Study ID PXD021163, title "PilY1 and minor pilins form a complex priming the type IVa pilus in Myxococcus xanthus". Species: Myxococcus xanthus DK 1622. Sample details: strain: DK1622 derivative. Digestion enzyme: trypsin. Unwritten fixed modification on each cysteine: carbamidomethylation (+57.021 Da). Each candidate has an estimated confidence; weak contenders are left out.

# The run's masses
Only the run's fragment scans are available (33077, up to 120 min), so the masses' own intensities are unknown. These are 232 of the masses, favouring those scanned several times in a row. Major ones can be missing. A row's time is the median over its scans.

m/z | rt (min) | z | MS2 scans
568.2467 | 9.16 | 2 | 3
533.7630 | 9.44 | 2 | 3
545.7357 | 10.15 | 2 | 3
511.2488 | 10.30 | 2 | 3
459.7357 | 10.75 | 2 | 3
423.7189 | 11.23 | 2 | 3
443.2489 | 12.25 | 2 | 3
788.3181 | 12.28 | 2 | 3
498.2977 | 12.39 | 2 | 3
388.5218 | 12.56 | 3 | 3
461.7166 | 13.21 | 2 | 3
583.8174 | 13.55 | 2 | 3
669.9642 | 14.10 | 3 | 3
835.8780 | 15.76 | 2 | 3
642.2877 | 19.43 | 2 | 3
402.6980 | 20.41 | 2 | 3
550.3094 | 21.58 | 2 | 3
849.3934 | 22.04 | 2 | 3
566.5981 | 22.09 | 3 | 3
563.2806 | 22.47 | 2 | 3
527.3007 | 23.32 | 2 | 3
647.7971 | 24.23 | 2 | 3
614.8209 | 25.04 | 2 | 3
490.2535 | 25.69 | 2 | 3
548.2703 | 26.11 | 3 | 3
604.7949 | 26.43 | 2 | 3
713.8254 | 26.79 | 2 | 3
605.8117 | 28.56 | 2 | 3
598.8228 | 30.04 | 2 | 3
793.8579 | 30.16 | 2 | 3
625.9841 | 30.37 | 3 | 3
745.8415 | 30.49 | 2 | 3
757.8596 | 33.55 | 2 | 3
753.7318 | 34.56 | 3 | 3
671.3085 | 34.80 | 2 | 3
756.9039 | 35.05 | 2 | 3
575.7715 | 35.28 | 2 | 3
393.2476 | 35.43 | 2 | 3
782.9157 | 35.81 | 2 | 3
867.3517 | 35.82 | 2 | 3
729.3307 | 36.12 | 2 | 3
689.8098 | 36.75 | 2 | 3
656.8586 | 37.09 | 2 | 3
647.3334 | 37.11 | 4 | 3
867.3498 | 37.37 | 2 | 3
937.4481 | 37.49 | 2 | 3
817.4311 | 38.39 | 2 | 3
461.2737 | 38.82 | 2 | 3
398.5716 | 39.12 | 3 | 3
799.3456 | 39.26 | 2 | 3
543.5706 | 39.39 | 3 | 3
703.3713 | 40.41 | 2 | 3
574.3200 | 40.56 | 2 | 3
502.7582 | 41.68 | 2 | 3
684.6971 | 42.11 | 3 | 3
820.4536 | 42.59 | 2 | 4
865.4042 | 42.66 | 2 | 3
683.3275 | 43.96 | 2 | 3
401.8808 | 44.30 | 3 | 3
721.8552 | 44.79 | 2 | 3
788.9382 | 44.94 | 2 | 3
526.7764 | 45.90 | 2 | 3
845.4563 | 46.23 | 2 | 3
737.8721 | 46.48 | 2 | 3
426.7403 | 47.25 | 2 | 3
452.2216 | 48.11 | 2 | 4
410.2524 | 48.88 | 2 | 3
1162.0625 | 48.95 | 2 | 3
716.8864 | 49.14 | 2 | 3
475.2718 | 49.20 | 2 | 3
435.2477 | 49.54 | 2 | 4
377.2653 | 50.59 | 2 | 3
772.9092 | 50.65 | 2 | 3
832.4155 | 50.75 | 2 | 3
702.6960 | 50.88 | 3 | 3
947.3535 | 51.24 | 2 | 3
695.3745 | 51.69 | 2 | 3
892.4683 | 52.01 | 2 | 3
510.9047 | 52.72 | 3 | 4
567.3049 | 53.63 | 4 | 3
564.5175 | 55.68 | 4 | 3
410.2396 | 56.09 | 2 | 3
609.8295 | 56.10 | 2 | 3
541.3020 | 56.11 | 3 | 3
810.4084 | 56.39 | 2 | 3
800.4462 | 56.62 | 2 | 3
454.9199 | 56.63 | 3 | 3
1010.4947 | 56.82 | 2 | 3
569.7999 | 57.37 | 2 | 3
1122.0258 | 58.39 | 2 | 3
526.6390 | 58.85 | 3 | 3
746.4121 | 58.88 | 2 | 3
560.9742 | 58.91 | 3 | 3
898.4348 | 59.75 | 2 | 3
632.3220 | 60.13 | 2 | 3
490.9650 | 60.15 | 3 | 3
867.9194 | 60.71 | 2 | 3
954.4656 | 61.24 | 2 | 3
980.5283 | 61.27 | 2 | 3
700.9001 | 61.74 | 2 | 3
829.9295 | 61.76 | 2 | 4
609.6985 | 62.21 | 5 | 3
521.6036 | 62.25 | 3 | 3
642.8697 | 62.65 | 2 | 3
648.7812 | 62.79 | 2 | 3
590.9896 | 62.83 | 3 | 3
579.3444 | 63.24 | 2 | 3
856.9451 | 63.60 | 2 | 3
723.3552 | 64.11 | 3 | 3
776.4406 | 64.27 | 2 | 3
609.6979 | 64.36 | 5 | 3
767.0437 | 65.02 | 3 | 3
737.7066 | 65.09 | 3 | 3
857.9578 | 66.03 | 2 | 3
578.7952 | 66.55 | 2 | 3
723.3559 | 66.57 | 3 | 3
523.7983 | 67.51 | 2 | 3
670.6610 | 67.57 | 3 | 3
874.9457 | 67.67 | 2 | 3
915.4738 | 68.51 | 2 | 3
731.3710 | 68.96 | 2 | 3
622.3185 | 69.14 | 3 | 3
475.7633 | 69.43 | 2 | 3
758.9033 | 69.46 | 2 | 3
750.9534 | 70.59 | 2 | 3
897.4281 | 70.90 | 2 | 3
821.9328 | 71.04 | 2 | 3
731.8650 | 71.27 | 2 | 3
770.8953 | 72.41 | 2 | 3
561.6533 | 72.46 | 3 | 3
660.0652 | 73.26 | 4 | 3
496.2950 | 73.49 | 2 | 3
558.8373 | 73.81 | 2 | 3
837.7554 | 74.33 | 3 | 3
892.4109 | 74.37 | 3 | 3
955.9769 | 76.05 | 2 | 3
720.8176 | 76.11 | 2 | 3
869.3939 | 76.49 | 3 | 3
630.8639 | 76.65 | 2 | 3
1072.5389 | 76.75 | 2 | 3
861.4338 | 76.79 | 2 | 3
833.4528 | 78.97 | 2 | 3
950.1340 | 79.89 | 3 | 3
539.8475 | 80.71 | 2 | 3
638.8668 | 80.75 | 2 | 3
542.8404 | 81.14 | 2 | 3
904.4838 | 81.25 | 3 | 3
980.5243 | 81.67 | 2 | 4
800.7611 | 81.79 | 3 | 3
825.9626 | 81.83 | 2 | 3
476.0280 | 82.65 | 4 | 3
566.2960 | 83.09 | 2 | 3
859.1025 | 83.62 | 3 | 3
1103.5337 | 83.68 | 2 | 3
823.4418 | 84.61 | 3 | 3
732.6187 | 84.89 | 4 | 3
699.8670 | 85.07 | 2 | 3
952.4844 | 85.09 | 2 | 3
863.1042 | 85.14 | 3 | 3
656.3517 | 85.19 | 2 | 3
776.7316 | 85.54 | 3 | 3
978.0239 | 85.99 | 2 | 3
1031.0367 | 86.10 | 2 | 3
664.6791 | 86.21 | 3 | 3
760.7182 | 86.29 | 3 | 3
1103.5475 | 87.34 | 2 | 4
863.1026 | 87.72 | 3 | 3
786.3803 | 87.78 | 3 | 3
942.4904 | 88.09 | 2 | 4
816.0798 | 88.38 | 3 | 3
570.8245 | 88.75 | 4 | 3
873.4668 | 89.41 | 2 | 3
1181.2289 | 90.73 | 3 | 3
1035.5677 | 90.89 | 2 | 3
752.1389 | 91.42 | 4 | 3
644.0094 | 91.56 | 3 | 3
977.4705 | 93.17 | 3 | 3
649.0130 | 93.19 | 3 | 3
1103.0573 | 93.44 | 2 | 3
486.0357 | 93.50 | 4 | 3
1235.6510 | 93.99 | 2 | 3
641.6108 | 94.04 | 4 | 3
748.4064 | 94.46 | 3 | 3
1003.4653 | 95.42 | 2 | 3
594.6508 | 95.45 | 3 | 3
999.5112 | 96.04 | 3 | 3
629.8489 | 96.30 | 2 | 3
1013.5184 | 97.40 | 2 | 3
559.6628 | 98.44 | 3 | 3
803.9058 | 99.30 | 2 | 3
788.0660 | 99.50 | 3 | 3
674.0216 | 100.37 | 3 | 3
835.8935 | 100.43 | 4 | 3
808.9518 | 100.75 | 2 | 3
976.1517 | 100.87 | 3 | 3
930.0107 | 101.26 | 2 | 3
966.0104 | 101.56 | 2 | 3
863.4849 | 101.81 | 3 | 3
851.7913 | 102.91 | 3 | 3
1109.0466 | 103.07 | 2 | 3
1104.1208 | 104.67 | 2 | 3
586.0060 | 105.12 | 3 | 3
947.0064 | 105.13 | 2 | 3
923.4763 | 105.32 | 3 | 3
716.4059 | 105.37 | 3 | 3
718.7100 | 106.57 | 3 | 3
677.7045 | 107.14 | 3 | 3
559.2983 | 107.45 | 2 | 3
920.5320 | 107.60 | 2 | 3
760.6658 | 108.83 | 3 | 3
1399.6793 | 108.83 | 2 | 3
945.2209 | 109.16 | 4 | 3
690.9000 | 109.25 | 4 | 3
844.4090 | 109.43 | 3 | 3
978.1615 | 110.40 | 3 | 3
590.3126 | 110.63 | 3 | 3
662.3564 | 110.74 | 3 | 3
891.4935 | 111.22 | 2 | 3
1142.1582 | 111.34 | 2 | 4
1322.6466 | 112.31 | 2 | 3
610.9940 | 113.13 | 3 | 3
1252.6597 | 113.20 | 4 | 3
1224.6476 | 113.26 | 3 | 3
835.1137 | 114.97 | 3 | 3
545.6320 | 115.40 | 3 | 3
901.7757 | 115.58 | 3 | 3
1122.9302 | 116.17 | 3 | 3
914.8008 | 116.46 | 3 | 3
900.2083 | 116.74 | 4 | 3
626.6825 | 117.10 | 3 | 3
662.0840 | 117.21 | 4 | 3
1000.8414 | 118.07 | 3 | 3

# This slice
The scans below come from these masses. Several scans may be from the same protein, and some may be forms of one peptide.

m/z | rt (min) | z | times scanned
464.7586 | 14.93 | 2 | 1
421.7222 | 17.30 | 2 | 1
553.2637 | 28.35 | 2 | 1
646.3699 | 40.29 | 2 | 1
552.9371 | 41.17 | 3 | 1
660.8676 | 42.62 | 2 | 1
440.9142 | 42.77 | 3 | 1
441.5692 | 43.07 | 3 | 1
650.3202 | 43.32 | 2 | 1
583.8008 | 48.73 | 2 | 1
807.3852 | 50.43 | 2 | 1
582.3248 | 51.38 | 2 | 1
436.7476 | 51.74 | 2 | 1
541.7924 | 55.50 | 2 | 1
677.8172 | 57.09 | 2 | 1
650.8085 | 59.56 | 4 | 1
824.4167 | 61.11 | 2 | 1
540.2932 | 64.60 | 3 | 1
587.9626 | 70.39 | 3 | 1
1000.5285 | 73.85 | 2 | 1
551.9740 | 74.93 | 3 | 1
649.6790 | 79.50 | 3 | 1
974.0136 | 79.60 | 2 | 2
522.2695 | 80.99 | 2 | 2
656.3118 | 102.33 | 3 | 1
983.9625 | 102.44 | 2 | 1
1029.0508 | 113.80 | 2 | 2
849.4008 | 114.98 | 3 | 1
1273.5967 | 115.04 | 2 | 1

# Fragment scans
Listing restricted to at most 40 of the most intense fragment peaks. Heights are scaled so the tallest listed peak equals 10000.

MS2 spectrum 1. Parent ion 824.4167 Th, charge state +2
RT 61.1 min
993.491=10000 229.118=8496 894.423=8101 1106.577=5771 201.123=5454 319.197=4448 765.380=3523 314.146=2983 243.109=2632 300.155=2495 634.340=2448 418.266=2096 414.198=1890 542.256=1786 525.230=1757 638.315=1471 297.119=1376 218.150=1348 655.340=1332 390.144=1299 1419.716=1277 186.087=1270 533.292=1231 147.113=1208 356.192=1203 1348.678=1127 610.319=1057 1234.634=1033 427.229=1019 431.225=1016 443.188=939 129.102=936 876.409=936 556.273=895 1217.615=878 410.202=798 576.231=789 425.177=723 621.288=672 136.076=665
Explained peaks: 993.491 [y9+] | 229.118 [b2+] | 894.423 [y8+] | 1106.577 [y10+] | 201.123 [a2+] | 319.197 [y3+] | 765.380 [y7+] | 314.146 [internal ANQ] | 243.109 [internal NQ] | 300.155 [b3+] | 634.340 [y6+] | 418.266 [y4+] | 414.198 [b4+] | 542.256 [b5+] | 525.230 [b5-NH3+] | 638.315 [b6-NH3+] | 218.150 [y2+] | 655.340 [b6+] | 1419.716 [y13+] | 186.087 [internal AN] | 533.292 [y5+] | 147.113 [y1+] | 356.192 [internal NQL] | 1348.678 [y12+] | 1234.634 [y11+] | 427.229 [internal ANQL] | 443.188 [internal EANQ] | 129.102 [y1-H2O+] | 876.409 [y8-H2O+] | 1217.615 [y11-NH3+]
Proposed peptides:
1. VEANQLVEMTDVTAK (confidence 99%)
Source protein: Dipeptidyl-peptidase (MXAN_0870, Q1DDZ2)

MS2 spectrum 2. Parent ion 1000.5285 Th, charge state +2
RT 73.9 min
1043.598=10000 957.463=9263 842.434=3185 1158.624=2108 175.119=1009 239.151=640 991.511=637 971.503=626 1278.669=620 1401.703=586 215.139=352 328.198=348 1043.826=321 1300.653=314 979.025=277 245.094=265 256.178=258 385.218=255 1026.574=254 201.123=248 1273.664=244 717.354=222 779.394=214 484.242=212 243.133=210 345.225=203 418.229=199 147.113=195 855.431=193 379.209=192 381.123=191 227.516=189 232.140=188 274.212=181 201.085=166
Explained peaks: 1043.598 [y9+] | 957.463 [b9+] | 842.434 [b8+] | 1158.624 [y10+] | 175.119 [y1+] | 239.151 [b2-NH3+] | 1401.703 [y13+] | 215.139 [internal TL] | 328.198 [y3-NH3+] | 1300.653 [b12+] | 256.178 [b2+] | 385.218 [b3+] | 1026.574 [y9-NH3+] | 1273.664 [y11+] | 345.225 [y3+] | 232.140 [y2+]
Proposed peptides:
1. VRETLGADDPFVQQVLGR (confidence 99%)
Source protein: Dipeptidyl-peptidase (MXAN_0870, Q1DDZ2)

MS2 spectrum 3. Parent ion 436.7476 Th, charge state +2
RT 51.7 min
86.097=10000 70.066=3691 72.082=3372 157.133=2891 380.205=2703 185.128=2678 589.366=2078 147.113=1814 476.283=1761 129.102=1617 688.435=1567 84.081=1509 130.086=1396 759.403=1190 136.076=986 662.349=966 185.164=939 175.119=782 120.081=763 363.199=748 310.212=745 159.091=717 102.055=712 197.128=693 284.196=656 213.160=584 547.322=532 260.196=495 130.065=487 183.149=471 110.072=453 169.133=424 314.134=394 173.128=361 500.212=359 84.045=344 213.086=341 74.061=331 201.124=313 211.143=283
Explained peaks: 86.097 [imm(L/I)] | 70.066 [imm(P)] | 380.205 [y6++] | 147.113 [y1+] | 129.102 [y1-H2O+] | 84.081 [imm(K-NH3)] | 130.086 [y1-NH3+] | 759.403 [y6+] | 662.349 [y5+] | 159.091 [imm(W)] | 547.322 [y4+] | 260.196 [y2+] | 183.149 [a2+] | 314.134 [internal PDT] | 500.212 [internal PDTW] | 213.086 [internal PD] | 74.061 [imm(T)] | 211.143 [b2+]
Proposed peptides:
1. LPDTWLK (confidence 99%)
Source protein: Dipeptidyl-peptidase (MXAN_0870, Q1DDZ2)
Apparently also in the isolation window: ALVLLSTR/2 at m/z 436.78, with 175.119 [y1+] | 185.128 [b2+] | 284.196 [b3+] | 363.199 [y3+] | 476.283 [y4+] | 589.366 [y5+] | 688.435 [y6+]

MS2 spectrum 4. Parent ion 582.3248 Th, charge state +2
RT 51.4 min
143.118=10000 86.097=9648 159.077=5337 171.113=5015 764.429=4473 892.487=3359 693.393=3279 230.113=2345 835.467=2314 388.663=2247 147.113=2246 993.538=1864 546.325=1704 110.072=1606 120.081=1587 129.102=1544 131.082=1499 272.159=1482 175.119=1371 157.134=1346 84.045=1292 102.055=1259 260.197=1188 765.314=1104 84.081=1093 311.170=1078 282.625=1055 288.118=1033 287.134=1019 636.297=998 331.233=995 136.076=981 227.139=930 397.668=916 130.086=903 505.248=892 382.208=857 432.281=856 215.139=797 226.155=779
Explained peaks: 143.118 [a2+] | 86.097 [imm(L/I)] | 159.077 [internal TG] | 171.113 [b2+] | 764.429 [y7+] | 892.487 [y9+] | 693.393 [y6+] | 230.113 [internal TGA] | 835.467 [y8+] | 147.113 [y1+] | 993.538 [y10+] | 546.325 [y5+] | 120.081 [imm(F)] | 129.102 [y1-H2O+] | 131.082 [internal TG-CO] | 272.159 [b3+] | 260.197 [y2+] | 84.081 [imm(K-NH3)] | 311.170 [b4-H2O+] | 287.134 [internal NTA] | 331.233 [y3+] | 130.086 [y1-NH3+] | 382.208 [b5-H2O+] | 432.281 [y4+] | 215.139 [internal LT]
Proposed peptides:
1. GLTGAAFNTALK (confidence 99%)
Source protein: Dipeptidyl-peptidase (MXAN_0870, Q1DDZ2)

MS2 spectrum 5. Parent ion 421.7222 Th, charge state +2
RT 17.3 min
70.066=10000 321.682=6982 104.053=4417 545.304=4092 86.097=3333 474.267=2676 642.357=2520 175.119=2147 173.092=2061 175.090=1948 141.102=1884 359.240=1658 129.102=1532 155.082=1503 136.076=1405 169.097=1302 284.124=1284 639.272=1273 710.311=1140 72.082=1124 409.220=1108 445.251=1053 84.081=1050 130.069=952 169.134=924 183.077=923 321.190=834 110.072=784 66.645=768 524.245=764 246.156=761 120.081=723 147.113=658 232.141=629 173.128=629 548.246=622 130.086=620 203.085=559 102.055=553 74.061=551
Explained peaks: 70.066 [imm(P)] | 321.682 [y6++] | 545.304 [y5+] | 86.097 [imm(L/I)] | 474.267 [y4+] | 642.357 [y6+] | 175.119 [y1+] | 173.092 [a2+] | 141.102 [internal AP-CO] | 359.240 [y3+] | 169.097 [internal AP] | 284.124 [internal PAD] | 183.077 [b2-H2O+] | 246.156 [y2+] | 102.055 [a1+]
Proposed peptides:
1. EAPADLAR (confidence 99%)
Source protein: Dipeptidyl-peptidase (MXAN_0870, Q1DDZ2)
Apparently also in the isolation window: MADDSFR/2 at m/z 421.18, with 203.085 [b2+] | 409.220 [y3+] | 524.245 [y4+] | 639.272 [y5+] | 710.311 [y6+]

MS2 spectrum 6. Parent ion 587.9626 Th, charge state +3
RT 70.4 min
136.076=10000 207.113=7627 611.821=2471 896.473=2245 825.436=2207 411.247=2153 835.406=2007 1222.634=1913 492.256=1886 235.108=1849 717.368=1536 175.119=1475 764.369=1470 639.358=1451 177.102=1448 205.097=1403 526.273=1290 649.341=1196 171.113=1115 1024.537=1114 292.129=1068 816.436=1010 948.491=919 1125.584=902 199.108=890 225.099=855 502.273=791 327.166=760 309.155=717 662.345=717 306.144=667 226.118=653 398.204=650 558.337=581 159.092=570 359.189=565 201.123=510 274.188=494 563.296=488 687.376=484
Explained peaks: 136.076 [imm(Y)] | 207.113 [a2+] | 611.821 [y10++] | 896.473 [y7+] | 825.436 [y6+] | 411.247 [y3+] | 1222.634 [y10+] | 235.108 [b2+] | 175.119 [y1+] | 639.358 [y5+] | 177.102 [internal GF-CO] | 205.097 [internal GF] | 526.273 [y4+] | 171.113 [internal TP-CO] | 1024.537 [y8+] | 292.129 [b3+] | 1125.584 [y9+] | 199.108 [internal TP] | 327.166 [internal PTQ] | 309.155 [internal PTQ-H2O] | 662.345 [y11++] | 306.144 [internal GFT] | 398.204 [internal PTQA] | 159.092 [imm(W)] | 274.188 [y2+] | 563.296 [y9++]
Proposed peptides:
1. AYGFTPTQAWLDHVR (confidence 99%)
Source protein: Dipeptidyl-peptidase (MXAN_0870, Q1DDZ2)
Apparently also in the isolation window: SHPAVPQVLADFAQQR/3 at m/z 588.64, with 225.099 [b2+] | 492.256 [b5+] | 502.273 [y4+] | 649.341 [y5+] | 717.368 [b7+] | 764.369 [y6+] | 816.436 [b8+] | 835.406 [y7+] | 948.491 [y8+]

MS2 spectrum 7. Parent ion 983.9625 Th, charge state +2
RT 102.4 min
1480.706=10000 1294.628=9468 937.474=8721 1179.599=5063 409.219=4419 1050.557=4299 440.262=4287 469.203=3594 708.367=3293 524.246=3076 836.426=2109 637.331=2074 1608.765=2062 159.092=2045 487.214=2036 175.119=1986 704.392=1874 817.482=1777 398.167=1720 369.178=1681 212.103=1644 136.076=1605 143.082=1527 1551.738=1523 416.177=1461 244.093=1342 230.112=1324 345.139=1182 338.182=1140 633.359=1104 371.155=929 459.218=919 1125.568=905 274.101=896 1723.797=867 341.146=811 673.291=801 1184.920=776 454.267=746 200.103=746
Explained peaks: 1480.706 [y12+] | 1294.628 [y11+] | 937.474 [y8+] | 1179.599 [y10+] | 409.219 [y3+] | 1050.557 [y9+] | 469.203 [b6-H2O+] | 708.367 [y6+] | 524.246 [y4+] | 836.426 [y7+] | 637.331 [y5+] | 1608.765 [y14+] | 159.092 [imm(W)] | 487.214 [b6+] | 175.119 [y1+] | 398.167 [b5-H2O+] | 212.103 [internal TQ-H2O] | 136.076 [imm(Y)] | 143.082 [b2+] | 1551.738 [y13+] | 416.177 [b5+] | 244.093 [internal DGA] | 230.112 [internal TQ] | 345.139 [internal ATDG] | 338.182 [y2+] | 459.218 [a6+] | 274.101 [internal TDG] | 1723.797 [y15+] | 341.146 [b4-H2O+] | 673.291 [b7+] | 200.103 [internal QA]
Proposed peptides:
1. AATDGAWDEITQALDAYR (confidence 99%)
Source protein: Dipeptidyl-peptidase (MXAN_0870, Q1DDZ2)

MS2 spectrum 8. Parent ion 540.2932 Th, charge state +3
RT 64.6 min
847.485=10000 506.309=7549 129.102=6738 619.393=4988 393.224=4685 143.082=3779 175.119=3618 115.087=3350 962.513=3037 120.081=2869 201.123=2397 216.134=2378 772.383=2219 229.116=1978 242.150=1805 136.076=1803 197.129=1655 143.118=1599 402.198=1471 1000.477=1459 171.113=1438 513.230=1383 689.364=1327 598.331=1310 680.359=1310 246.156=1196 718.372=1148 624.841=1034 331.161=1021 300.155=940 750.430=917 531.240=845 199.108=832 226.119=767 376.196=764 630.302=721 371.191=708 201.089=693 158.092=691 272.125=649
Explained peaks: 847.485 [y7+] | 506.309 [y4+] | 619.393 [y5+] | 393.224 [y3+] | 143.082 [b2+] | 175.119 [y1+] | 115.087 [a2+] | 962.513 [y8+] | 120.081 [imm(F)] | 201.123 [internal VE-CO] | 216.134 [internal SK] | 772.383 [b8+] | 229.116 [internal VE] | 242.150 [b3+] | 143.118 [internal AV-CO] | 402.198 [internal ASKD] | 1000.477 [b10+] | 171.113 [internal AV] | 689.364 [y12++] | 680.359 [y12-H2O++] | 246.156 [y2+] | 624.841 [y11++] | 331.161 [internal SKD] | 300.155 [internal AVE] | 750.430 [y6+] | 376.196 [y3-NH3+] | 371.191 [b4+] | 201.089 [internal EA] | 158.092 [y1-NH3+]
Proposed peptides:
1. AAVEASKDPMILFAR (confidence 99%)
Source protein: Dipeptidyl-peptidase (MXAN_0870, Q1DDZ2)

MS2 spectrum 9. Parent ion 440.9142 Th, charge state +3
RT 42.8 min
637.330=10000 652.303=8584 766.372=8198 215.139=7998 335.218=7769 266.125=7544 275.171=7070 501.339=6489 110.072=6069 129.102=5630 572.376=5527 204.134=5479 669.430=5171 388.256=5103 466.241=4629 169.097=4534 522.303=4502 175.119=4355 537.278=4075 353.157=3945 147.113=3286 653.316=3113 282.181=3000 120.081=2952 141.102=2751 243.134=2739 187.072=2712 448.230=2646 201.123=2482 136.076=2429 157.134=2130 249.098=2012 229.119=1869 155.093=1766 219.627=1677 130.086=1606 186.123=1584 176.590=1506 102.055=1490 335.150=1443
Explained peaks: 652.303 [b6+] | 335.218 [y7++] | 266.125 [b2+] | 275.171 [y3+] | 501.339 [y5+] | 110.072 [imm(H)] | 129.102 [y1-H2O+] | 572.376 [y6+] | 204.134 [y2+] | 669.430 [y7+] | 388.256 [y4+] | 466.241 [b4+] | 169.097 [internal PA] | 537.278 [b5+] | 353.157 [b3+] | 147.113 [y1+] | 282.181 [internal PAL] | 141.102 [internal PA-CO] | 187.072 [internal AD] | 448.230 [b4-H2O+] | 201.123 [internal SL] | 249.098 [b2-NH3+] | 130.086 [y1-NH3+] | 186.123 [y2-H2O+] | 335.150 [b3-H2O+]
Proposed peptides:
1. HQSLADPALLAGK (confidence 99%)
Source protein: Dipeptidyl-peptidase (MXAN_0870, Q1DDZ2)

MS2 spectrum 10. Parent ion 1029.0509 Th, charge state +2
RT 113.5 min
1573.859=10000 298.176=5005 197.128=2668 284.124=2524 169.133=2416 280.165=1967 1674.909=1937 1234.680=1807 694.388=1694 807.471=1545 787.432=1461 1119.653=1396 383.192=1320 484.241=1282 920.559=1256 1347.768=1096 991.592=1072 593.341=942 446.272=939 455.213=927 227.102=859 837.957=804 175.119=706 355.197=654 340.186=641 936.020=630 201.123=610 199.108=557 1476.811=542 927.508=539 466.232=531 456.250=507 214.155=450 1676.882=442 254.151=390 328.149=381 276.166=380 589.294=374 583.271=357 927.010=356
Explained peaks: 1573.859 [y14+] | 298.176 [internal PVT] | 197.128 [internal PV] | 284.124 [b3+] | 169.133 [internal PV-CO] | 280.165 [internal PVT-H2O] | 1674.909 [y15+] | 1234.680 [y11+] | 694.388 [y6+] | 807.471 [y7+] | 787.432 [y14++] | 1119.653 [y10+] | 383.192 [b4+] | 484.241 [b5+] | 920.559 [y8+] | 1347.768 [y12+] | 991.592 [y9+] | 593.341 [y5+] | 446.272 [y4+] | 455.213 [internal PELD] | 227.102 [internal PE] | 837.957 [y15++] | 175.119 [y1+] | 355.197 [a4+] | 340.186 [internal PEL] | 936.020 [y17++] | 201.123 [internal VT] | 199.108 [internal TP] | 1476.811 [y13+] | 927.508 [y17-NH3++] | 466.232 [b5-H2O+] | 328.149 [internal TPE] | 276.166 [y2+] | 583.271 [internal PELDQ] | 927.010 [y17-H2O++]
Proposed peptides:
1. DAPVTPELDQALLTFGLTR (confidence 99%)
Source protein: Dipeptidyl-peptidase (MXAN_0870, Q1DDZ2)

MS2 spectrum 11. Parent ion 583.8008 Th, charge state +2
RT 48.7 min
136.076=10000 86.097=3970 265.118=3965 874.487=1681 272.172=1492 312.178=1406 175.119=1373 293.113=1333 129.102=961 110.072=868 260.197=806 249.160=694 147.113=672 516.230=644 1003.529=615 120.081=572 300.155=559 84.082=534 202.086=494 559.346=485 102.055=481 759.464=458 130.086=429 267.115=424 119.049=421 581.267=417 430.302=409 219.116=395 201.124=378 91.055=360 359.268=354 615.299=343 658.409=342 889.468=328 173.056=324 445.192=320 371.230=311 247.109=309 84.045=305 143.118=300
Explained peaks: 136.076 [imm(Y)] | 86.097 [imm(L/I)] | 265.118 [a2+] | 874.487 [y8+] | 293.113 [b2+] | 129.102 [y1-H2O+] | 260.197 [y2+] | 147.113 [y1+] | 1003.529 [y9+] | 300.155 [internal VEA] | 84.082 [imm(K-NH3)] | 559.346 [y5+] | 102.055 [imm(E)] | 759.464 [y7+] | 130.086 [y1-NH3+] | 430.302 [y4+] | 201.124 [internal TV] | 359.268 [y3+] | 658.409 [y6+] | 445.192 [internal EDTV] | 371.230 [y7-H2O++] | 84.045 [imm(E-H2O)]
Proposed peptides:
1. YEDTVEAVLK (confidence 99%)
Source protein: Dipeptidyl-peptidase (MXAN_0870, Q1DDZ2)

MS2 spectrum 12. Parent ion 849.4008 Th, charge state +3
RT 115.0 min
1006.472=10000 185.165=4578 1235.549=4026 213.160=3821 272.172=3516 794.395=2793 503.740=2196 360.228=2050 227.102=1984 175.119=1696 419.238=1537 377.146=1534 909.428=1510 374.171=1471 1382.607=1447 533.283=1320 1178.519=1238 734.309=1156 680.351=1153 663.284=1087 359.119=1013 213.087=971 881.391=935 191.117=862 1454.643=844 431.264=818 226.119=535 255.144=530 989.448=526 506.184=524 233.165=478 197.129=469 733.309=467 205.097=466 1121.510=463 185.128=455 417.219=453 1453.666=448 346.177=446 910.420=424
Explained peaks: 1006.472 [y8+] | 185.165 [a2+] | 1235.549 [y11+] | 213.160 [b2+] | 272.172 [y2+] | 794.395 [y6+] | 503.740 [y8++] | 360.228 [b3+] | 227.102 [internal PE] | 175.119 [y1+] | 419.238 [y3+] | 377.146 [internal DNF] | 909.428 [y7+] | 374.171 [internal PEF] | 1382.607 [y12+] | 533.283 [y4+] | 1178.519 [y10+] | 680.351 [y5+] | 663.284 [internal PEFSMA] | 213.087 [internal DP] | 431.264 [b4+] | 255.144 [y2-NH3+] | 989.448 [y8-NH3+] | 205.097 [internal FG] | 1121.510 [y9+] | 1453.666 [y13+]
Proposed peptides:
1. LVFAPEFSMAAFGGDPDNFNFPR (confidence 99%)
Source protein: Dipeptidyl-peptidase (MXAN_0870, Q1DDZ2)

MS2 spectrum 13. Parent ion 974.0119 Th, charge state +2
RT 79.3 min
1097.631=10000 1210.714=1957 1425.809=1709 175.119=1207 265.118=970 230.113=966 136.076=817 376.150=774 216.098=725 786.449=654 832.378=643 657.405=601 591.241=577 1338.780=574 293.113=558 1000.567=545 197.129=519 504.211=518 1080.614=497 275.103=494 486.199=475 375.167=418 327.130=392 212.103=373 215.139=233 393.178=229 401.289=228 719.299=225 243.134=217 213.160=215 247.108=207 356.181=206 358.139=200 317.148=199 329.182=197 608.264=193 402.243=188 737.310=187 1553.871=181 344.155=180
Explained peaks: 1097.631 [y9+] | 1210.714 [y10+] | 1425.809 [y12+] | 175.119 [y1+] | 265.118 [a2+] | 230.113 [internal TQ] | 136.076 [imm(Y)] | 376.150 [b3-H2O+] | 216.098 [internal QS] | 786.449 [y6+] | 832.378 [b7-H2O+] | 657.405 [y5+] | 591.241 [b5-H2O+] | 1338.780 [y11+] | 293.113 [b2+] | 197.129 [internal TL-H2O] | 504.211 [b4-H2O+] | 1080.614 [y9-NH3+] | 275.103 [b2-H2O+] | 375.167 [internal YTQ-H2O] | 212.103 [internal TQ-H2O] | 215.139 [internal TL] | 393.178 [internal YTQ] | 401.289 [y3+] | 719.299 [b6-H2O+] | 243.134 [internal LE] | 317.148 [internal TQS] | 329.182 [internal SQL] | 737.310 [b6+] | 1553.871 [y13+] | 344.155 [internal QSQ]
Proposed peptides:
1. EYTQSQLPTLEQQLLR (confidence 99%)
Source protein: Dipeptidyl-peptidase (MXAN_0870, Q1DDZ2)

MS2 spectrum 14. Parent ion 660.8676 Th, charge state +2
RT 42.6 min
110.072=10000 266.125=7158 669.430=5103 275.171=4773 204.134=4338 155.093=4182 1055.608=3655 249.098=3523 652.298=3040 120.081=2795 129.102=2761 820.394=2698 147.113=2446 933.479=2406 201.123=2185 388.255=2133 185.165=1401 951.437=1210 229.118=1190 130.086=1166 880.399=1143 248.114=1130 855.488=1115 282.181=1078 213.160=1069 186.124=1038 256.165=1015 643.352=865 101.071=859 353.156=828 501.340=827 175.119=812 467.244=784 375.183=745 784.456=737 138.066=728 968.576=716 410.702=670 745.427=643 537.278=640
Same neutral mass as scan 9, at another charge and at about the same time. Recurring here: scan 9's b5+, b6+, y1+, y2+, y3+, y4+, y5+ and y7+.
Explained peaks: 110.072 [imm(H)] | 266.125 [b2+] | 669.430 [y7+] | 275.171 [y3+] | 204.134 [y2+] | 1055.608 [y11+] | 249.098 [b2-NH3+] | 652.298 [b6+] | 129.102 [y1-H2O+] | 820.394 [b8+] | 147.113 [y1+] | 933.479 [b9+] | 201.123 [internal SL] | 388.255 [y4+] | 130.086 [y1-NH3+] | 248.114 [b2-H2O+] | 855.488 [y9+] | 282.181 [internal PAL] | 186.124 [y2-H2O+] | 101.071 [imm(Q)] | 353.156 [b3+] | 501.340 [y5+] | 467.244 [b9++] | 375.183 [b7++] | 784.456 [y8+] | 968.576 [y10+] | 410.702 [b8++] | 537.278 [b5+]
Proposed peptides:
1. HQSLADPALLAGK (confidence 99%)
Source protein: Dipeptidyl-peptidase (MXAN_0870, Q1DDZ2)

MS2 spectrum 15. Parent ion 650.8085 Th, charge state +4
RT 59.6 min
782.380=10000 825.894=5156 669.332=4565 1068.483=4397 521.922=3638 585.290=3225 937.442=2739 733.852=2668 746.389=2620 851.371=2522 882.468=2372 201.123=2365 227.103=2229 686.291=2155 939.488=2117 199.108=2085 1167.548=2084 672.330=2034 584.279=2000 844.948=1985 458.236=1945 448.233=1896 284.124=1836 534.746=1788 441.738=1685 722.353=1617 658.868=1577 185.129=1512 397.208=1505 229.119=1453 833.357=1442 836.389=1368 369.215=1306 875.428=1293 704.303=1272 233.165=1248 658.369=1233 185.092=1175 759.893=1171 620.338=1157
Explained peaks: 782.380 [y13++] | 825.894 [y14++] | 669.332 [y11++] | 1068.483 [y8+] | 521.922 [y13+++] | 585.290 [y4+] | 937.442 [y7+] | 733.852 [y12++] | 851.371 [b9+] | 227.103 [internal PE] | 686.291 [b8-H2O+] | 199.108 [internal PE-CO] | 1167.548 [y9+] | 584.279 [y9++] | 448.233 [y3+] | 284.124 [internal PEG] | 534.746 [y8++] | 722.353 [y5+] | 185.129 [b2+] | 397.208 [internal PEGL] | 833.357 [b9-H2O+] | 836.389 [y6+] | 875.428 [y15++] | 704.303 [b8+] | 185.092 [internal SP]
Proposed peptides:
1. LAGGCSASFVSPEGLVMTNHHCIR (confidence 99%)
Source protein: Dipeptidyl-peptidase (MXAN_0870, Q1DDZ2)

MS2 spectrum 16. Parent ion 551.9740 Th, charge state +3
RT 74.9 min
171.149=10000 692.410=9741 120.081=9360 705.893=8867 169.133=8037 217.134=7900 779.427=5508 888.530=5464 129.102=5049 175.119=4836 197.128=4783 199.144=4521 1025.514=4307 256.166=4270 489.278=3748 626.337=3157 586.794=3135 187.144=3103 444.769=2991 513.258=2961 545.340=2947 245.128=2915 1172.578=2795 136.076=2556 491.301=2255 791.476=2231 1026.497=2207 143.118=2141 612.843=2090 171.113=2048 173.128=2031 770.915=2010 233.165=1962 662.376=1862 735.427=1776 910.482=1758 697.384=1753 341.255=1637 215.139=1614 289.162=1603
Explained peaks: 171.149 [a2+] | 120.081 [imm(F)] | 175.119 [y1+] | 199.144 [b2+] | 1025.514 [y10+] | 256.166 [b3+] | 489.278 [y5+] | 626.337 [y6+] | 586.794 [y11++] | 513.258 [y10++] | 1172.578 [y11+] | 910.482 [y9+] | 289.162 [y3+]
Proposed peptides:
1. VVGLIFDGNLHSLGGR (confidence 99%)
Source protein: Dipeptidyl-peptidase (MXAN_0870, Q1DDZ2)
Apparently also in the isolation window: ITPVFSLVAR/2 at m/z 551.84, with 215.139 [b2+] | 545.340 [y5+] | 692.410 [y6+] | 791.476 [y7+] | 888.530 [y8+]

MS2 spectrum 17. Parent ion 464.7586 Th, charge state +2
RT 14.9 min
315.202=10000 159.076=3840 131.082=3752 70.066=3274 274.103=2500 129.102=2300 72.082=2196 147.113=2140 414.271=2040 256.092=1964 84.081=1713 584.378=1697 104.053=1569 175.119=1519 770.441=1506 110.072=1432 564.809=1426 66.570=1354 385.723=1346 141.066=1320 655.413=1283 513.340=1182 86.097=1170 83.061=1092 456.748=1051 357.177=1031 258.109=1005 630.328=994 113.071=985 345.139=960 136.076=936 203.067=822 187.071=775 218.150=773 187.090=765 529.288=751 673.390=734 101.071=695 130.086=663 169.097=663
Explained peaks: 315.202 [y3+] | 159.076 [b2+] | 131.082 [a2+] | 70.066 [imm(P)] | 274.103 [b3+] | 129.102 [y1-H2O+] | 72.082 [imm(V)] | 147.113 [y1+] | 414.271 [y4+] | 256.092 [b3-H2O+] | 84.081 [imm(K-NH3)] | 584.378 [y6+] | 770.441 [y8+] | 385.723 [y8++] | 141.066 [b2-H2O+] | 655.413 [y7+] | 513.340 [y5+] | 357.177 [internal DAAV] | 258.109 [internal DAA] | 345.139 [b4+] | 203.067 [internal SD] | 187.071 [internal DA] | 218.150 [y2+] | 130.086 [y1-NH3+] | 169.097 [internal PA]
Proposed peptides:
1. ASDAAVVPAK (confidence 99%)
Source protein: Dipeptidyl-peptidase (MXAN_0870, Q1DDZ2)

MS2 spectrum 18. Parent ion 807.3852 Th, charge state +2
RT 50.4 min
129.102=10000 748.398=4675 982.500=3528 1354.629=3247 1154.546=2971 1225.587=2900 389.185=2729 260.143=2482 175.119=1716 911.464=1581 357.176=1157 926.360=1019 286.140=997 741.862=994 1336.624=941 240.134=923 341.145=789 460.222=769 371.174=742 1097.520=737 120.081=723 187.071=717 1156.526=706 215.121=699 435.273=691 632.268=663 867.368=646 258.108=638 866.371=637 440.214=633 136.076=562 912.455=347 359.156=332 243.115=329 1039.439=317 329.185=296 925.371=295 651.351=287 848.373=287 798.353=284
Explained peaks: 748.398 [y6+] | 982.500 [y8+] | 1354.629 [y12+] | 1154.546 [y10+] | 1225.587 [y11+] | 389.185 [b3+] | 260.143 [b2+] | 175.119 [y1+] | 911.464 [y7+] | 741.862 [y13++] | 1336.624 [y12-H2O+] | 460.222 [b4+] | 371.174 [b3-H2O+] | 1097.520 [y9+] | 120.081 [imm(F)] | 187.071 [internal DA] | 435.273 [y3+] | 632.268 [b6+] | 867.368 [b8+ 13C] | 258.108 [internal EAG] | 866.371 [b8+] | 136.076 [imm(Y)] | 243.115 [b2-NH3+] | 329.185 [internal KEA] | 651.351 [y5+]
Proposed peptides:
1. MKEAGDAYPSELFR (confidence 99%)
Source protein: Dipeptidyl-peptidase (MXAN_0870, Q1DDZ2)

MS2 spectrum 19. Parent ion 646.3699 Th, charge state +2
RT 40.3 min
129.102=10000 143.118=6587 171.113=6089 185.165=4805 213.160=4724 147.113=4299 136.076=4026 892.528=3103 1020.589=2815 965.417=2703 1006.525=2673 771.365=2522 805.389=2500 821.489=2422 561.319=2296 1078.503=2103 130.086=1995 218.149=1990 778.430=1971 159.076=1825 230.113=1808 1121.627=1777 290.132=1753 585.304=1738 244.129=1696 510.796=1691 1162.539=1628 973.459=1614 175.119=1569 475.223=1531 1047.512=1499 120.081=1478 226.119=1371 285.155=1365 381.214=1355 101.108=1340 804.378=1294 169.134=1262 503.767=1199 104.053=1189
Against scan 4, this peptide measures about 128.09 Da heavier. Shared peaks include that scan's b2+ and y1+. Moved by the same mass: scan 4's y6+ to 821.489 (y7+ here), y7+ to 892.528 (y8+ here), y9+ to 1020.589 (y10+ here), y10+ to 1121.627 (y11+ here).
Explained peaks: 129.102 [y1-H2O+] | 143.118 [a2+] | 171.113 [b2+] | 147.113 [y1+] | 892.528 [y8+] | 1020.589 [y10+] | 821.489 [y7+] | 561.319 [y11++] | 130.086 [y1-NH3+] | 230.113 [internal TGA] | 1121.627 [y11+] | 510.796 [y10++] | 120.081 [imm(F)] | 101.108 [imm(K)]
Proposed peptides:
1. GLTGAAFNTALKK (confidence 90%)
Source protein: Dipeptidyl-peptidase (MXAN_0870, Q1DDZ2)

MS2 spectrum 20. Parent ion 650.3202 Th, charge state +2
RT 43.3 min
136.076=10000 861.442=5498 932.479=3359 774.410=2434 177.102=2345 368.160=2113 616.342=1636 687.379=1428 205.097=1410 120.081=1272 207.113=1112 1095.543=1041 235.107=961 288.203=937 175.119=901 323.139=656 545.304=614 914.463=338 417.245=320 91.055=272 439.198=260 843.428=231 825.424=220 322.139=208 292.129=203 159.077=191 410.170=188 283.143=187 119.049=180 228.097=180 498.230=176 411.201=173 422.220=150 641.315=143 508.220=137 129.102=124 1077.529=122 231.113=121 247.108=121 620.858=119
Explained peaks: 136.076 [imm(Y)] | 861.442 [y8+] | 932.479 [y9+] | 774.410 [y7+] | 177.102 [a2+] | 368.160 [b3+] | 616.342 [y5+] | 687.379 [y6+] | 205.097 [b2+] | 120.081 [imm(F)] | 207.113 [internal YA-CO] | 1095.543 [y10+] | 235.107 [internal YA] | 288.203 [y2+] | 175.119 [y1+] | 545.304 [y4+] | 914.463 [y9-H2O+] | 417.245 [y3+] | 439.198 [b4+] | 843.428 [y8-H2O+] | 322.139 [internal YAS] | 159.077 [internal AS] | 411.201 [a4+] | 422.220 [y8-H2O++] | 641.315 [p-H2O++] | 508.220 [b5-H2O+] | 1077.529 [y10-H2O+]
Proposed peptides:
1. GFYASSAAQELR (confidence 99%)
Source protein: Dipeptidyl-peptidase (MXAN_0870, Q1DDZ2)

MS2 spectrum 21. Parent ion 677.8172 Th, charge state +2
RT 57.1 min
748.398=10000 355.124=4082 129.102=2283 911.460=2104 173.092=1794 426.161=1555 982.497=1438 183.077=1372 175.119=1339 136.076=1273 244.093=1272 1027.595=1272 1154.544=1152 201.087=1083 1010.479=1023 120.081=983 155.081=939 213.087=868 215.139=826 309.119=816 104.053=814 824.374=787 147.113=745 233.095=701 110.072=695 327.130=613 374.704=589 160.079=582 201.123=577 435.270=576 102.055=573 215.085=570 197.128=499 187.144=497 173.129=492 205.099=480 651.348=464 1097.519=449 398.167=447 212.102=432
Against scan 18, the neutral mass is about 259.14 Da lighter. Recurring here: that scan's y1+, y3+, y5+, y6+, y7+, y8+, y9+ and y10+. Moved by the same mass: that scan's b4+ to 201.087 (b2+ here).
Explained peaks: 748.398 [y6+] | 355.124 [b4-H2O+] | 911.460 [y7+] | 173.092 [a2+] | 426.161 [b5-H2O+] | 982.497 [y8+] | 183.077 [b2-H2O+] | 175.119 [y1+] | 136.076 [imm(Y)] | 244.093 [internal AGD] | 1154.544 [y10+] | 201.087 [b2+] | 120.081 [imm(F)] | 374.704 [y6++] | 435.270 [y3+] | 102.055 [a1+] | 651.348 [y5+] | 1097.519 [y9+]
Proposed peptides:
1. EAGDAYPSELFR (confidence 99%)
Source protein: Dipeptidyl-peptidase (MXAN_0870, Q1DDZ2)

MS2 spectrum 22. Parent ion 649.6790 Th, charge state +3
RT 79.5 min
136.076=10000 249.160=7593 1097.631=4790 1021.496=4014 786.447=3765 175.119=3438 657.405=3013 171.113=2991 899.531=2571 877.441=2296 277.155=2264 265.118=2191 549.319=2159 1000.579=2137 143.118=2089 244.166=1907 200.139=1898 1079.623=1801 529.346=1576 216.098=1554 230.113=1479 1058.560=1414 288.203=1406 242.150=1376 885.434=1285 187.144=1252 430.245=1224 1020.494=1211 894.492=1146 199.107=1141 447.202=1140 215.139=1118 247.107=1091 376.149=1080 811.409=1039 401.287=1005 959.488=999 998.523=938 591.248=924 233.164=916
The same neutral mass as scan 13, in a different charge state and at about the same time. Recurring here: scan 13's y1+, y3+, y5+, y6+ and y9+.
Explained peaks: 136.076 [imm(Y)] | 1097.631 [y9+] | 786.447 [y6+] | 175.119 [y1+] | 657.405 [y5+] | 171.113 [internal PT-CO] | 899.531 [y7+] | 265.118 [a2+] | 549.319 [y9++] | 1000.579 [y8+] | 1079.623 [y9-H2O+] | 529.346 [y4+] | 216.098 [internal QS] | 230.113 [internal TQ] | 288.203 [y2+] | 242.150 [internal QL] | 187.144 [internal TL-CO] | 199.107 [internal PT] | 215.139 [internal TL] | 376.149 [b3-H2O+] | 401.287 [y3+]
Proposed peptides:
1. EYTQSQLPTLEQQLLR (confidence 99%)
Source protein: Dipeptidyl-peptidase (MXAN_0870, Q1DDZ2)

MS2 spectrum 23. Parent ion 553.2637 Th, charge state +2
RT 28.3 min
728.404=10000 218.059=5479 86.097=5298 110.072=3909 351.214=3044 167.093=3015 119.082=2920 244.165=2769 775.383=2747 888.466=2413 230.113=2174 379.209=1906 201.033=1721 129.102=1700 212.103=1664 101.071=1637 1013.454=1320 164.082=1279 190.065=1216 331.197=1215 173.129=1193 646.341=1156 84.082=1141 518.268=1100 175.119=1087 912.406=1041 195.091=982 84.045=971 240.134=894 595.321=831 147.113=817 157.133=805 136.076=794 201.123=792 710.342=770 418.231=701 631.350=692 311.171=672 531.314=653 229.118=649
Explained peaks: 218.059 [b2+] | 86.097 [imm(L/I)] | 244.165 [y2+] | 775.383 [y7+] | 888.466 [y8+] | 129.102 [y1-H2O+] | 190.065 [a2+] | 331.197 [y3+] | 646.341 [y6+] | 84.082 [imm(K-NH3)] | 84.045 [imm(E-H2O)] | 147.113 [y1+] | 418.231 [y4+] | 531.314 [y5+]
Proposed peptides:
1. GCIEDLSSPK (confidence 99%)
Source protein: Dipeptidyl-peptidase (MXAN_0870, Q1DDZ2)

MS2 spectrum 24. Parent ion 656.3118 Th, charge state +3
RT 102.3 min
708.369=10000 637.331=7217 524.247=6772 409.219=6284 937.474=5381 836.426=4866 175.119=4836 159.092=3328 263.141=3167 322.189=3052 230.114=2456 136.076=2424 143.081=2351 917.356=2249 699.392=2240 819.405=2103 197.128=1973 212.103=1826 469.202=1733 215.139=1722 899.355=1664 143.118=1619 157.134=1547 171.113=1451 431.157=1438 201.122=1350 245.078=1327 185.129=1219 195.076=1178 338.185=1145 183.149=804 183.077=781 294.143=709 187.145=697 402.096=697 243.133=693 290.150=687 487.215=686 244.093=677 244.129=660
Same neutral mass as scan 7, at another charge and at about the same time. The peaks in common include scan 7's y1+, y2+, y3+, y4+, y5+, y6+, y7+ and y8+.
Explained peaks: 708.369 [y6+] | 637.331 [y5+] | 524.247 [y4+] | 409.219 [y3+] | 937.474 [y8+] | 836.426 [y7+] | 175.119 [y1+] | 159.092 [imm(W)] | 230.114 [internal TQ] | 136.076 [imm(Y)] | 143.081 [b2+] | 917.356 [b9+] | 819.405 [y7-NH3+] | 197.128 [internal IT-H2O] | 212.103 [internal TQ-H2O] | 469.202 [b6-H2O+] | 215.139 [internal IT] | 899.355 [b9-H2O+] | 157.134 [internal AL-CO] | 431.157 [internal WDE] | 245.078 [internal DE] | 185.129 [internal AL] | 338.185 [y2+] | 187.145 [internal IT-CO] | 243.133 [internal EI] | 487.215 [b6+] | 244.093 [internal DGA] | 244.129 [b3+]
Proposed peptides:
1. AATDGAWDEITQALDAYR (confidence 99%)
Source protein: Dipeptidyl-peptidase (MXAN_0870, Q1DDZ2)

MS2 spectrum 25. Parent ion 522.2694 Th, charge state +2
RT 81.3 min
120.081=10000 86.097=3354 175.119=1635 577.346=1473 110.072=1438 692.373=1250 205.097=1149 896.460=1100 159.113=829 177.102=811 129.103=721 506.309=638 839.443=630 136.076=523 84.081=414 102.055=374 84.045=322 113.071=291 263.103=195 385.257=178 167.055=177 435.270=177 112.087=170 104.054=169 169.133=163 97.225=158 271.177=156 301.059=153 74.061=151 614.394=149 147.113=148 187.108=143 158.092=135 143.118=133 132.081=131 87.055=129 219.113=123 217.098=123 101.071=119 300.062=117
Explained peaks: 120.081 [imm(F)] | 86.097 [imm(L/I)] | 175.119 [y1+] | 577.346 [y5+] | 692.373 [y6+] | 205.097 [b2+] | 896.460 [y8+] | 177.102 [a2+] | 506.309 [y4+] | 839.443 [y7+] | 263.103 [internal FD] | 435.270 [y3+] | 112.087 [imm(R-NH3)] | 271.177 [y2-NH3+] | 158.092 [y1-NH3+] | 219.113 [internal AF]
Proposed peptides:
1. FGFDAAFLR (confidence 99%)
Source protein: Dipeptidyl-peptidase (MXAN_0870, Q1DDZ2)

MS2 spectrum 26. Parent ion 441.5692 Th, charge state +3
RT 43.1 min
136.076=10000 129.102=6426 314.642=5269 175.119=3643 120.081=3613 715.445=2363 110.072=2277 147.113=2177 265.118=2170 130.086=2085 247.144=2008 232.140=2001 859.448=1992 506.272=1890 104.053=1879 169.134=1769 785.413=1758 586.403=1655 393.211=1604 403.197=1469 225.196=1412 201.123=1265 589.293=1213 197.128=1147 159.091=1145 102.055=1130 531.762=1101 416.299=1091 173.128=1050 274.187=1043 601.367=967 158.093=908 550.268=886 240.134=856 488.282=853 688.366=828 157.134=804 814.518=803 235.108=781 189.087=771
Against scan 11, the neutral mass is about 156.10 Da heavier. Shifted by that mass: that scan's y2+ to 416.299 (y3+ here), y4+ to 586.403 (y5+ here), y5+ to 715.445 (y6+ here), y6+ to 814.518 (y7+ here).
Explained peaks: 136.076 [imm(Y)] | 175.119 [y1+] | 715.445 [y6+] | 265.118 [a2+] | 586.403 [y5+] | 102.055 [imm(E)] | 416.299 [y3+] | 158.093 [y1-NH3+] | 814.518 [y7+]
Proposed peptides:
1. YEDTVEAVLKR (confidence 99%)
Source protein: Dipeptidyl-peptidase (MXAN_0870, Q1DDZ2)

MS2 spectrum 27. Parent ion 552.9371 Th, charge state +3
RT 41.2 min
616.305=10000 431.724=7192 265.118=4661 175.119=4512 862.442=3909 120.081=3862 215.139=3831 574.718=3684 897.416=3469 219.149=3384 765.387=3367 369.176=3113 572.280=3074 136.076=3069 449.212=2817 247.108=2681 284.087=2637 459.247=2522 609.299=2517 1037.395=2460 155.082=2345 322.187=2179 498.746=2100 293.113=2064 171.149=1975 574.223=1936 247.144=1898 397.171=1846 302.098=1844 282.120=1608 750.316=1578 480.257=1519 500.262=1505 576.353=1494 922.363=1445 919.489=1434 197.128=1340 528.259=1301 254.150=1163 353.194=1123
Explained peaks: 616.305 [y6+] | 175.119 [y1+] | 120.081 [imm(F)] | 897.416 [y9+] | 572.280 [y11++] | 449.212 [y9++] | 284.087 [b3-H2O+] | 498.746 [y10++] | 397.171 [b4-H2O+] | 302.098 [b3+] | 282.120 [internal SGH]
Proposed peptides:
1. EGDLVFVSGHPGGTER (confidence 90%)
Source protein: Dipeptidyl-peptidase (MXAN_0870, Q1DDZ2)

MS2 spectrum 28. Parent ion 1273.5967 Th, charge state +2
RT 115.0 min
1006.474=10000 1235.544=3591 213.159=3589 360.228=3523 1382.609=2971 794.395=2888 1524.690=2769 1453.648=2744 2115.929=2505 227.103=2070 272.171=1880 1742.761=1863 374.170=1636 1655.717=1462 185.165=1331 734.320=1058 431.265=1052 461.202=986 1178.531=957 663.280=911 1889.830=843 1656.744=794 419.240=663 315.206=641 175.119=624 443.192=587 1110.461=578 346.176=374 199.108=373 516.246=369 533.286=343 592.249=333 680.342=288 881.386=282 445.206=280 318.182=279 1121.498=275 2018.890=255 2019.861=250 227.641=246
Same neutral mass as scan 12, in a different charge state and at about the same time. Shared peaks include scan 12's y4+, y6+, y8+, y9+, y10+, y11+, y12+ and y13+.
Explained peaks: 1006.474 [y8+] | 1235.544 [y11+] | 213.159 [b2+] | 360.228 [b3+] | 1382.609 [y12+] | 794.395 [y6+] | 1524.690 [y14+] | 1453.648 [y13+] | 2115.929 [y19+] | 227.103 [internal PE] | 272.171 [y2+] | 1742.761 [y16+] | 374.170 [internal PEF] | 1655.717 [y15+] | 185.165 [a2+] | 431.265 [b4+] | 461.202 [internal PEFS] | 1178.531 [y10+] | 663.280 [internal PEFSMA] | 1889.830 [y17+] | 419.240 [y3+] | 175.119 [y1+] | 199.108 [internal PE-CO] | 533.286 [y4+] | 445.206 [internal FAPE] | 318.182 [internal VFA] | 1121.498 [y9+] | 2018.890 [y18+]
Proposed peptides:
1. LVFAPEFSMAAFGGDPDNFNFPR (confidence 99%)
Source protein: Dipeptidyl-peptidase (MXAN_0870, Q1DDZ2)

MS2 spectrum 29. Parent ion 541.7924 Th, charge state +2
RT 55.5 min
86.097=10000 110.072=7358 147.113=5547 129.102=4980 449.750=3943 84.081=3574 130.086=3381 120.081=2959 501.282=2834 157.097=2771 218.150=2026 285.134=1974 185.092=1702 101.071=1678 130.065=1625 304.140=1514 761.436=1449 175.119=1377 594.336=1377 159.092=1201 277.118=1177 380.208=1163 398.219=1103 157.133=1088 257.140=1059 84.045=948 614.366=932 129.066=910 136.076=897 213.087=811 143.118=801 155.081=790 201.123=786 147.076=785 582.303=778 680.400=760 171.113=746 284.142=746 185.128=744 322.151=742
Explained peaks: 86.097 [imm(L/I)] | 110.072 [imm(H)] | 147.113 [y1+] | 129.102 [y1-H2O+] | 449.750 [y7++] | 84.081 [imm(K-NH3)] | 130.086 [y1-NH3+] | 120.081 [imm(F)] | 501.282 [y4+] | 157.097 [a2+] | 218.150 [y2+] | 285.134 [internal HF] | 185.092 [b2+] | 304.140 [b3-H2O+] | 761.436 [y6+] | 159.092 [imm(W)] | 398.219 [internal HFL] | 257.140 [internal HF-CO] | 614.366 [y5+] | 201.123 [y2-NH3+] | 582.303 [b5+] | 322.151 [b3+]
Proposed peptides:
1. SPHFLPWAK (confidence 99%)
Source protein: Dipeptidyl-peptidase (MXAN_0870, Q1DDZ2)

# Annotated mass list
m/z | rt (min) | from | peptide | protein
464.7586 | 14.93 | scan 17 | ASDAAVVPAK | Dipeptidyl-peptidase (Q1DDZ2)
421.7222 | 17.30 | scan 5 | EAPADLAR | Dipeptidyl-peptidase (Q1DDZ2)
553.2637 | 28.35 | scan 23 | GCIEDLSSPK | Dipeptidyl-peptidase (Q1DDZ2)
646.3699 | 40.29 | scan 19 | GLTGAAFNTALKK | Dipeptidyl-peptidase (Q1DDZ2)
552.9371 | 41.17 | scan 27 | EGDLVFVSGHPGGTER | Dipeptidyl-peptidase (Q1DDZ2)
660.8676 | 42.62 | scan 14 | HQSLADPALLAGK | Dipeptidyl-peptidase (Q1DDZ2)
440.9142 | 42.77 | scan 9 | HQSLADPALLAGK | Dipeptidyl-peptidase (Q1DDZ2)
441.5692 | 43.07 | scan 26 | YEDTVEAVLKR | Dipeptidyl-peptidase (Q1DDZ2)
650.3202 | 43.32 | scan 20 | GFYASSAAQELR | Dipeptidyl-peptidase (Q1DDZ2)
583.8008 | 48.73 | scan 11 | YEDTVEAVLK | Dipeptidyl-peptidase (Q1DDZ2)
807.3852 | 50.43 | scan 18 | MKEAGDAYPSELFR | Dipeptidyl-peptidase (Q1DDZ2)
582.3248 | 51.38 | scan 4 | GLTGAAFNTALK | Dipeptidyl-peptidase (Q1DDZ2)
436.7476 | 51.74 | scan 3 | LPDTWLK | Dipeptidyl-peptidase (Q1DDZ2)
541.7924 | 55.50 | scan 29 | SPHFLPWAK | Dipeptidyl-peptidase (Q1DDZ2)
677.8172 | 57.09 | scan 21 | EAGDAYPSELFR | Dipeptidyl-peptidase (Q1DDZ2)
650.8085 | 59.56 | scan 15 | LAGGCSASFVSPEGLVMTNHHCIR | Dipeptidyl-peptidase (Q1DDZ2)
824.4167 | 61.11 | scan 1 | VEANQLVEMTDVTAK | Dipeptidyl-peptidase (Q1DDZ2)
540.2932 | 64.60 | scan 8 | AAVEASKDPMILFAR | Dipeptidyl-peptidase (Q1DDZ2)
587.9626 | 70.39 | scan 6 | AYGFTPTQAWLDHVR | Dipeptidyl-peptidase (Q1DDZ2)
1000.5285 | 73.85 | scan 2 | VRETLGADDPFVQQVLGR | Dipeptidyl-peptidase (Q1DDZ2)
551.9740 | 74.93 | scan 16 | VVGLIFDGNLHSLGGR | Dipeptidyl-peptidase (Q1DDZ2)
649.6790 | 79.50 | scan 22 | EYTQSQLPTLEQQLLR | Dipeptidyl-peptidase (Q1DDZ2)
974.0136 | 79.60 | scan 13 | EYTQSQLPTLEQQLLR | Dipeptidyl-peptidase (Q1DDZ2)
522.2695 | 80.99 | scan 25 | FGFDAAFLR | Dipeptidyl-peptidase (Q1DDZ2)
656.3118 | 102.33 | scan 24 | AATDGAWDEITQALDAYR | Dipeptidyl-peptidase (Q1DDZ2)
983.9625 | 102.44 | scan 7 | AATDGAWDEITQALDAYR | Dipeptidyl-peptidase (Q1DDZ2)
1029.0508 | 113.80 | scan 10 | DAPVTPELDQALLTFGLTR | Dipeptidyl-peptidase (Q1DDZ2)
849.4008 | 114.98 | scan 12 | LVFAPEFSMAAFGGDPDNFNFPR | Dipeptidyl-peptidase (Q1DDZ2)
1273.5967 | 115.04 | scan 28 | LVFAPEFSMAAFGGDPDNFNFPR | Dipeptidyl-peptidase (Q1DDZ2)

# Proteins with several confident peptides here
- Scans 1, 2, 3, 4, 5, 6, 7, 8, 9, 10, 11, 12, 13, 14, 15, 16, 17, 18, 19, 20, 21, 22, 23, 24, 25, 26, 27, 28 and 29: 25 peptides of Dipeptidyl-peptidase (MXAN_0870, Q1DDZ2). These scans cover residues 36-50, 56-89, 96-107, 111-125, 132-144, 185-216, 226-234, 239-254, 315-327, 346-363, 371-384, 406-466, 489-503, 516-526, 589-595, 630-645 and 683-692 of its 692 residues.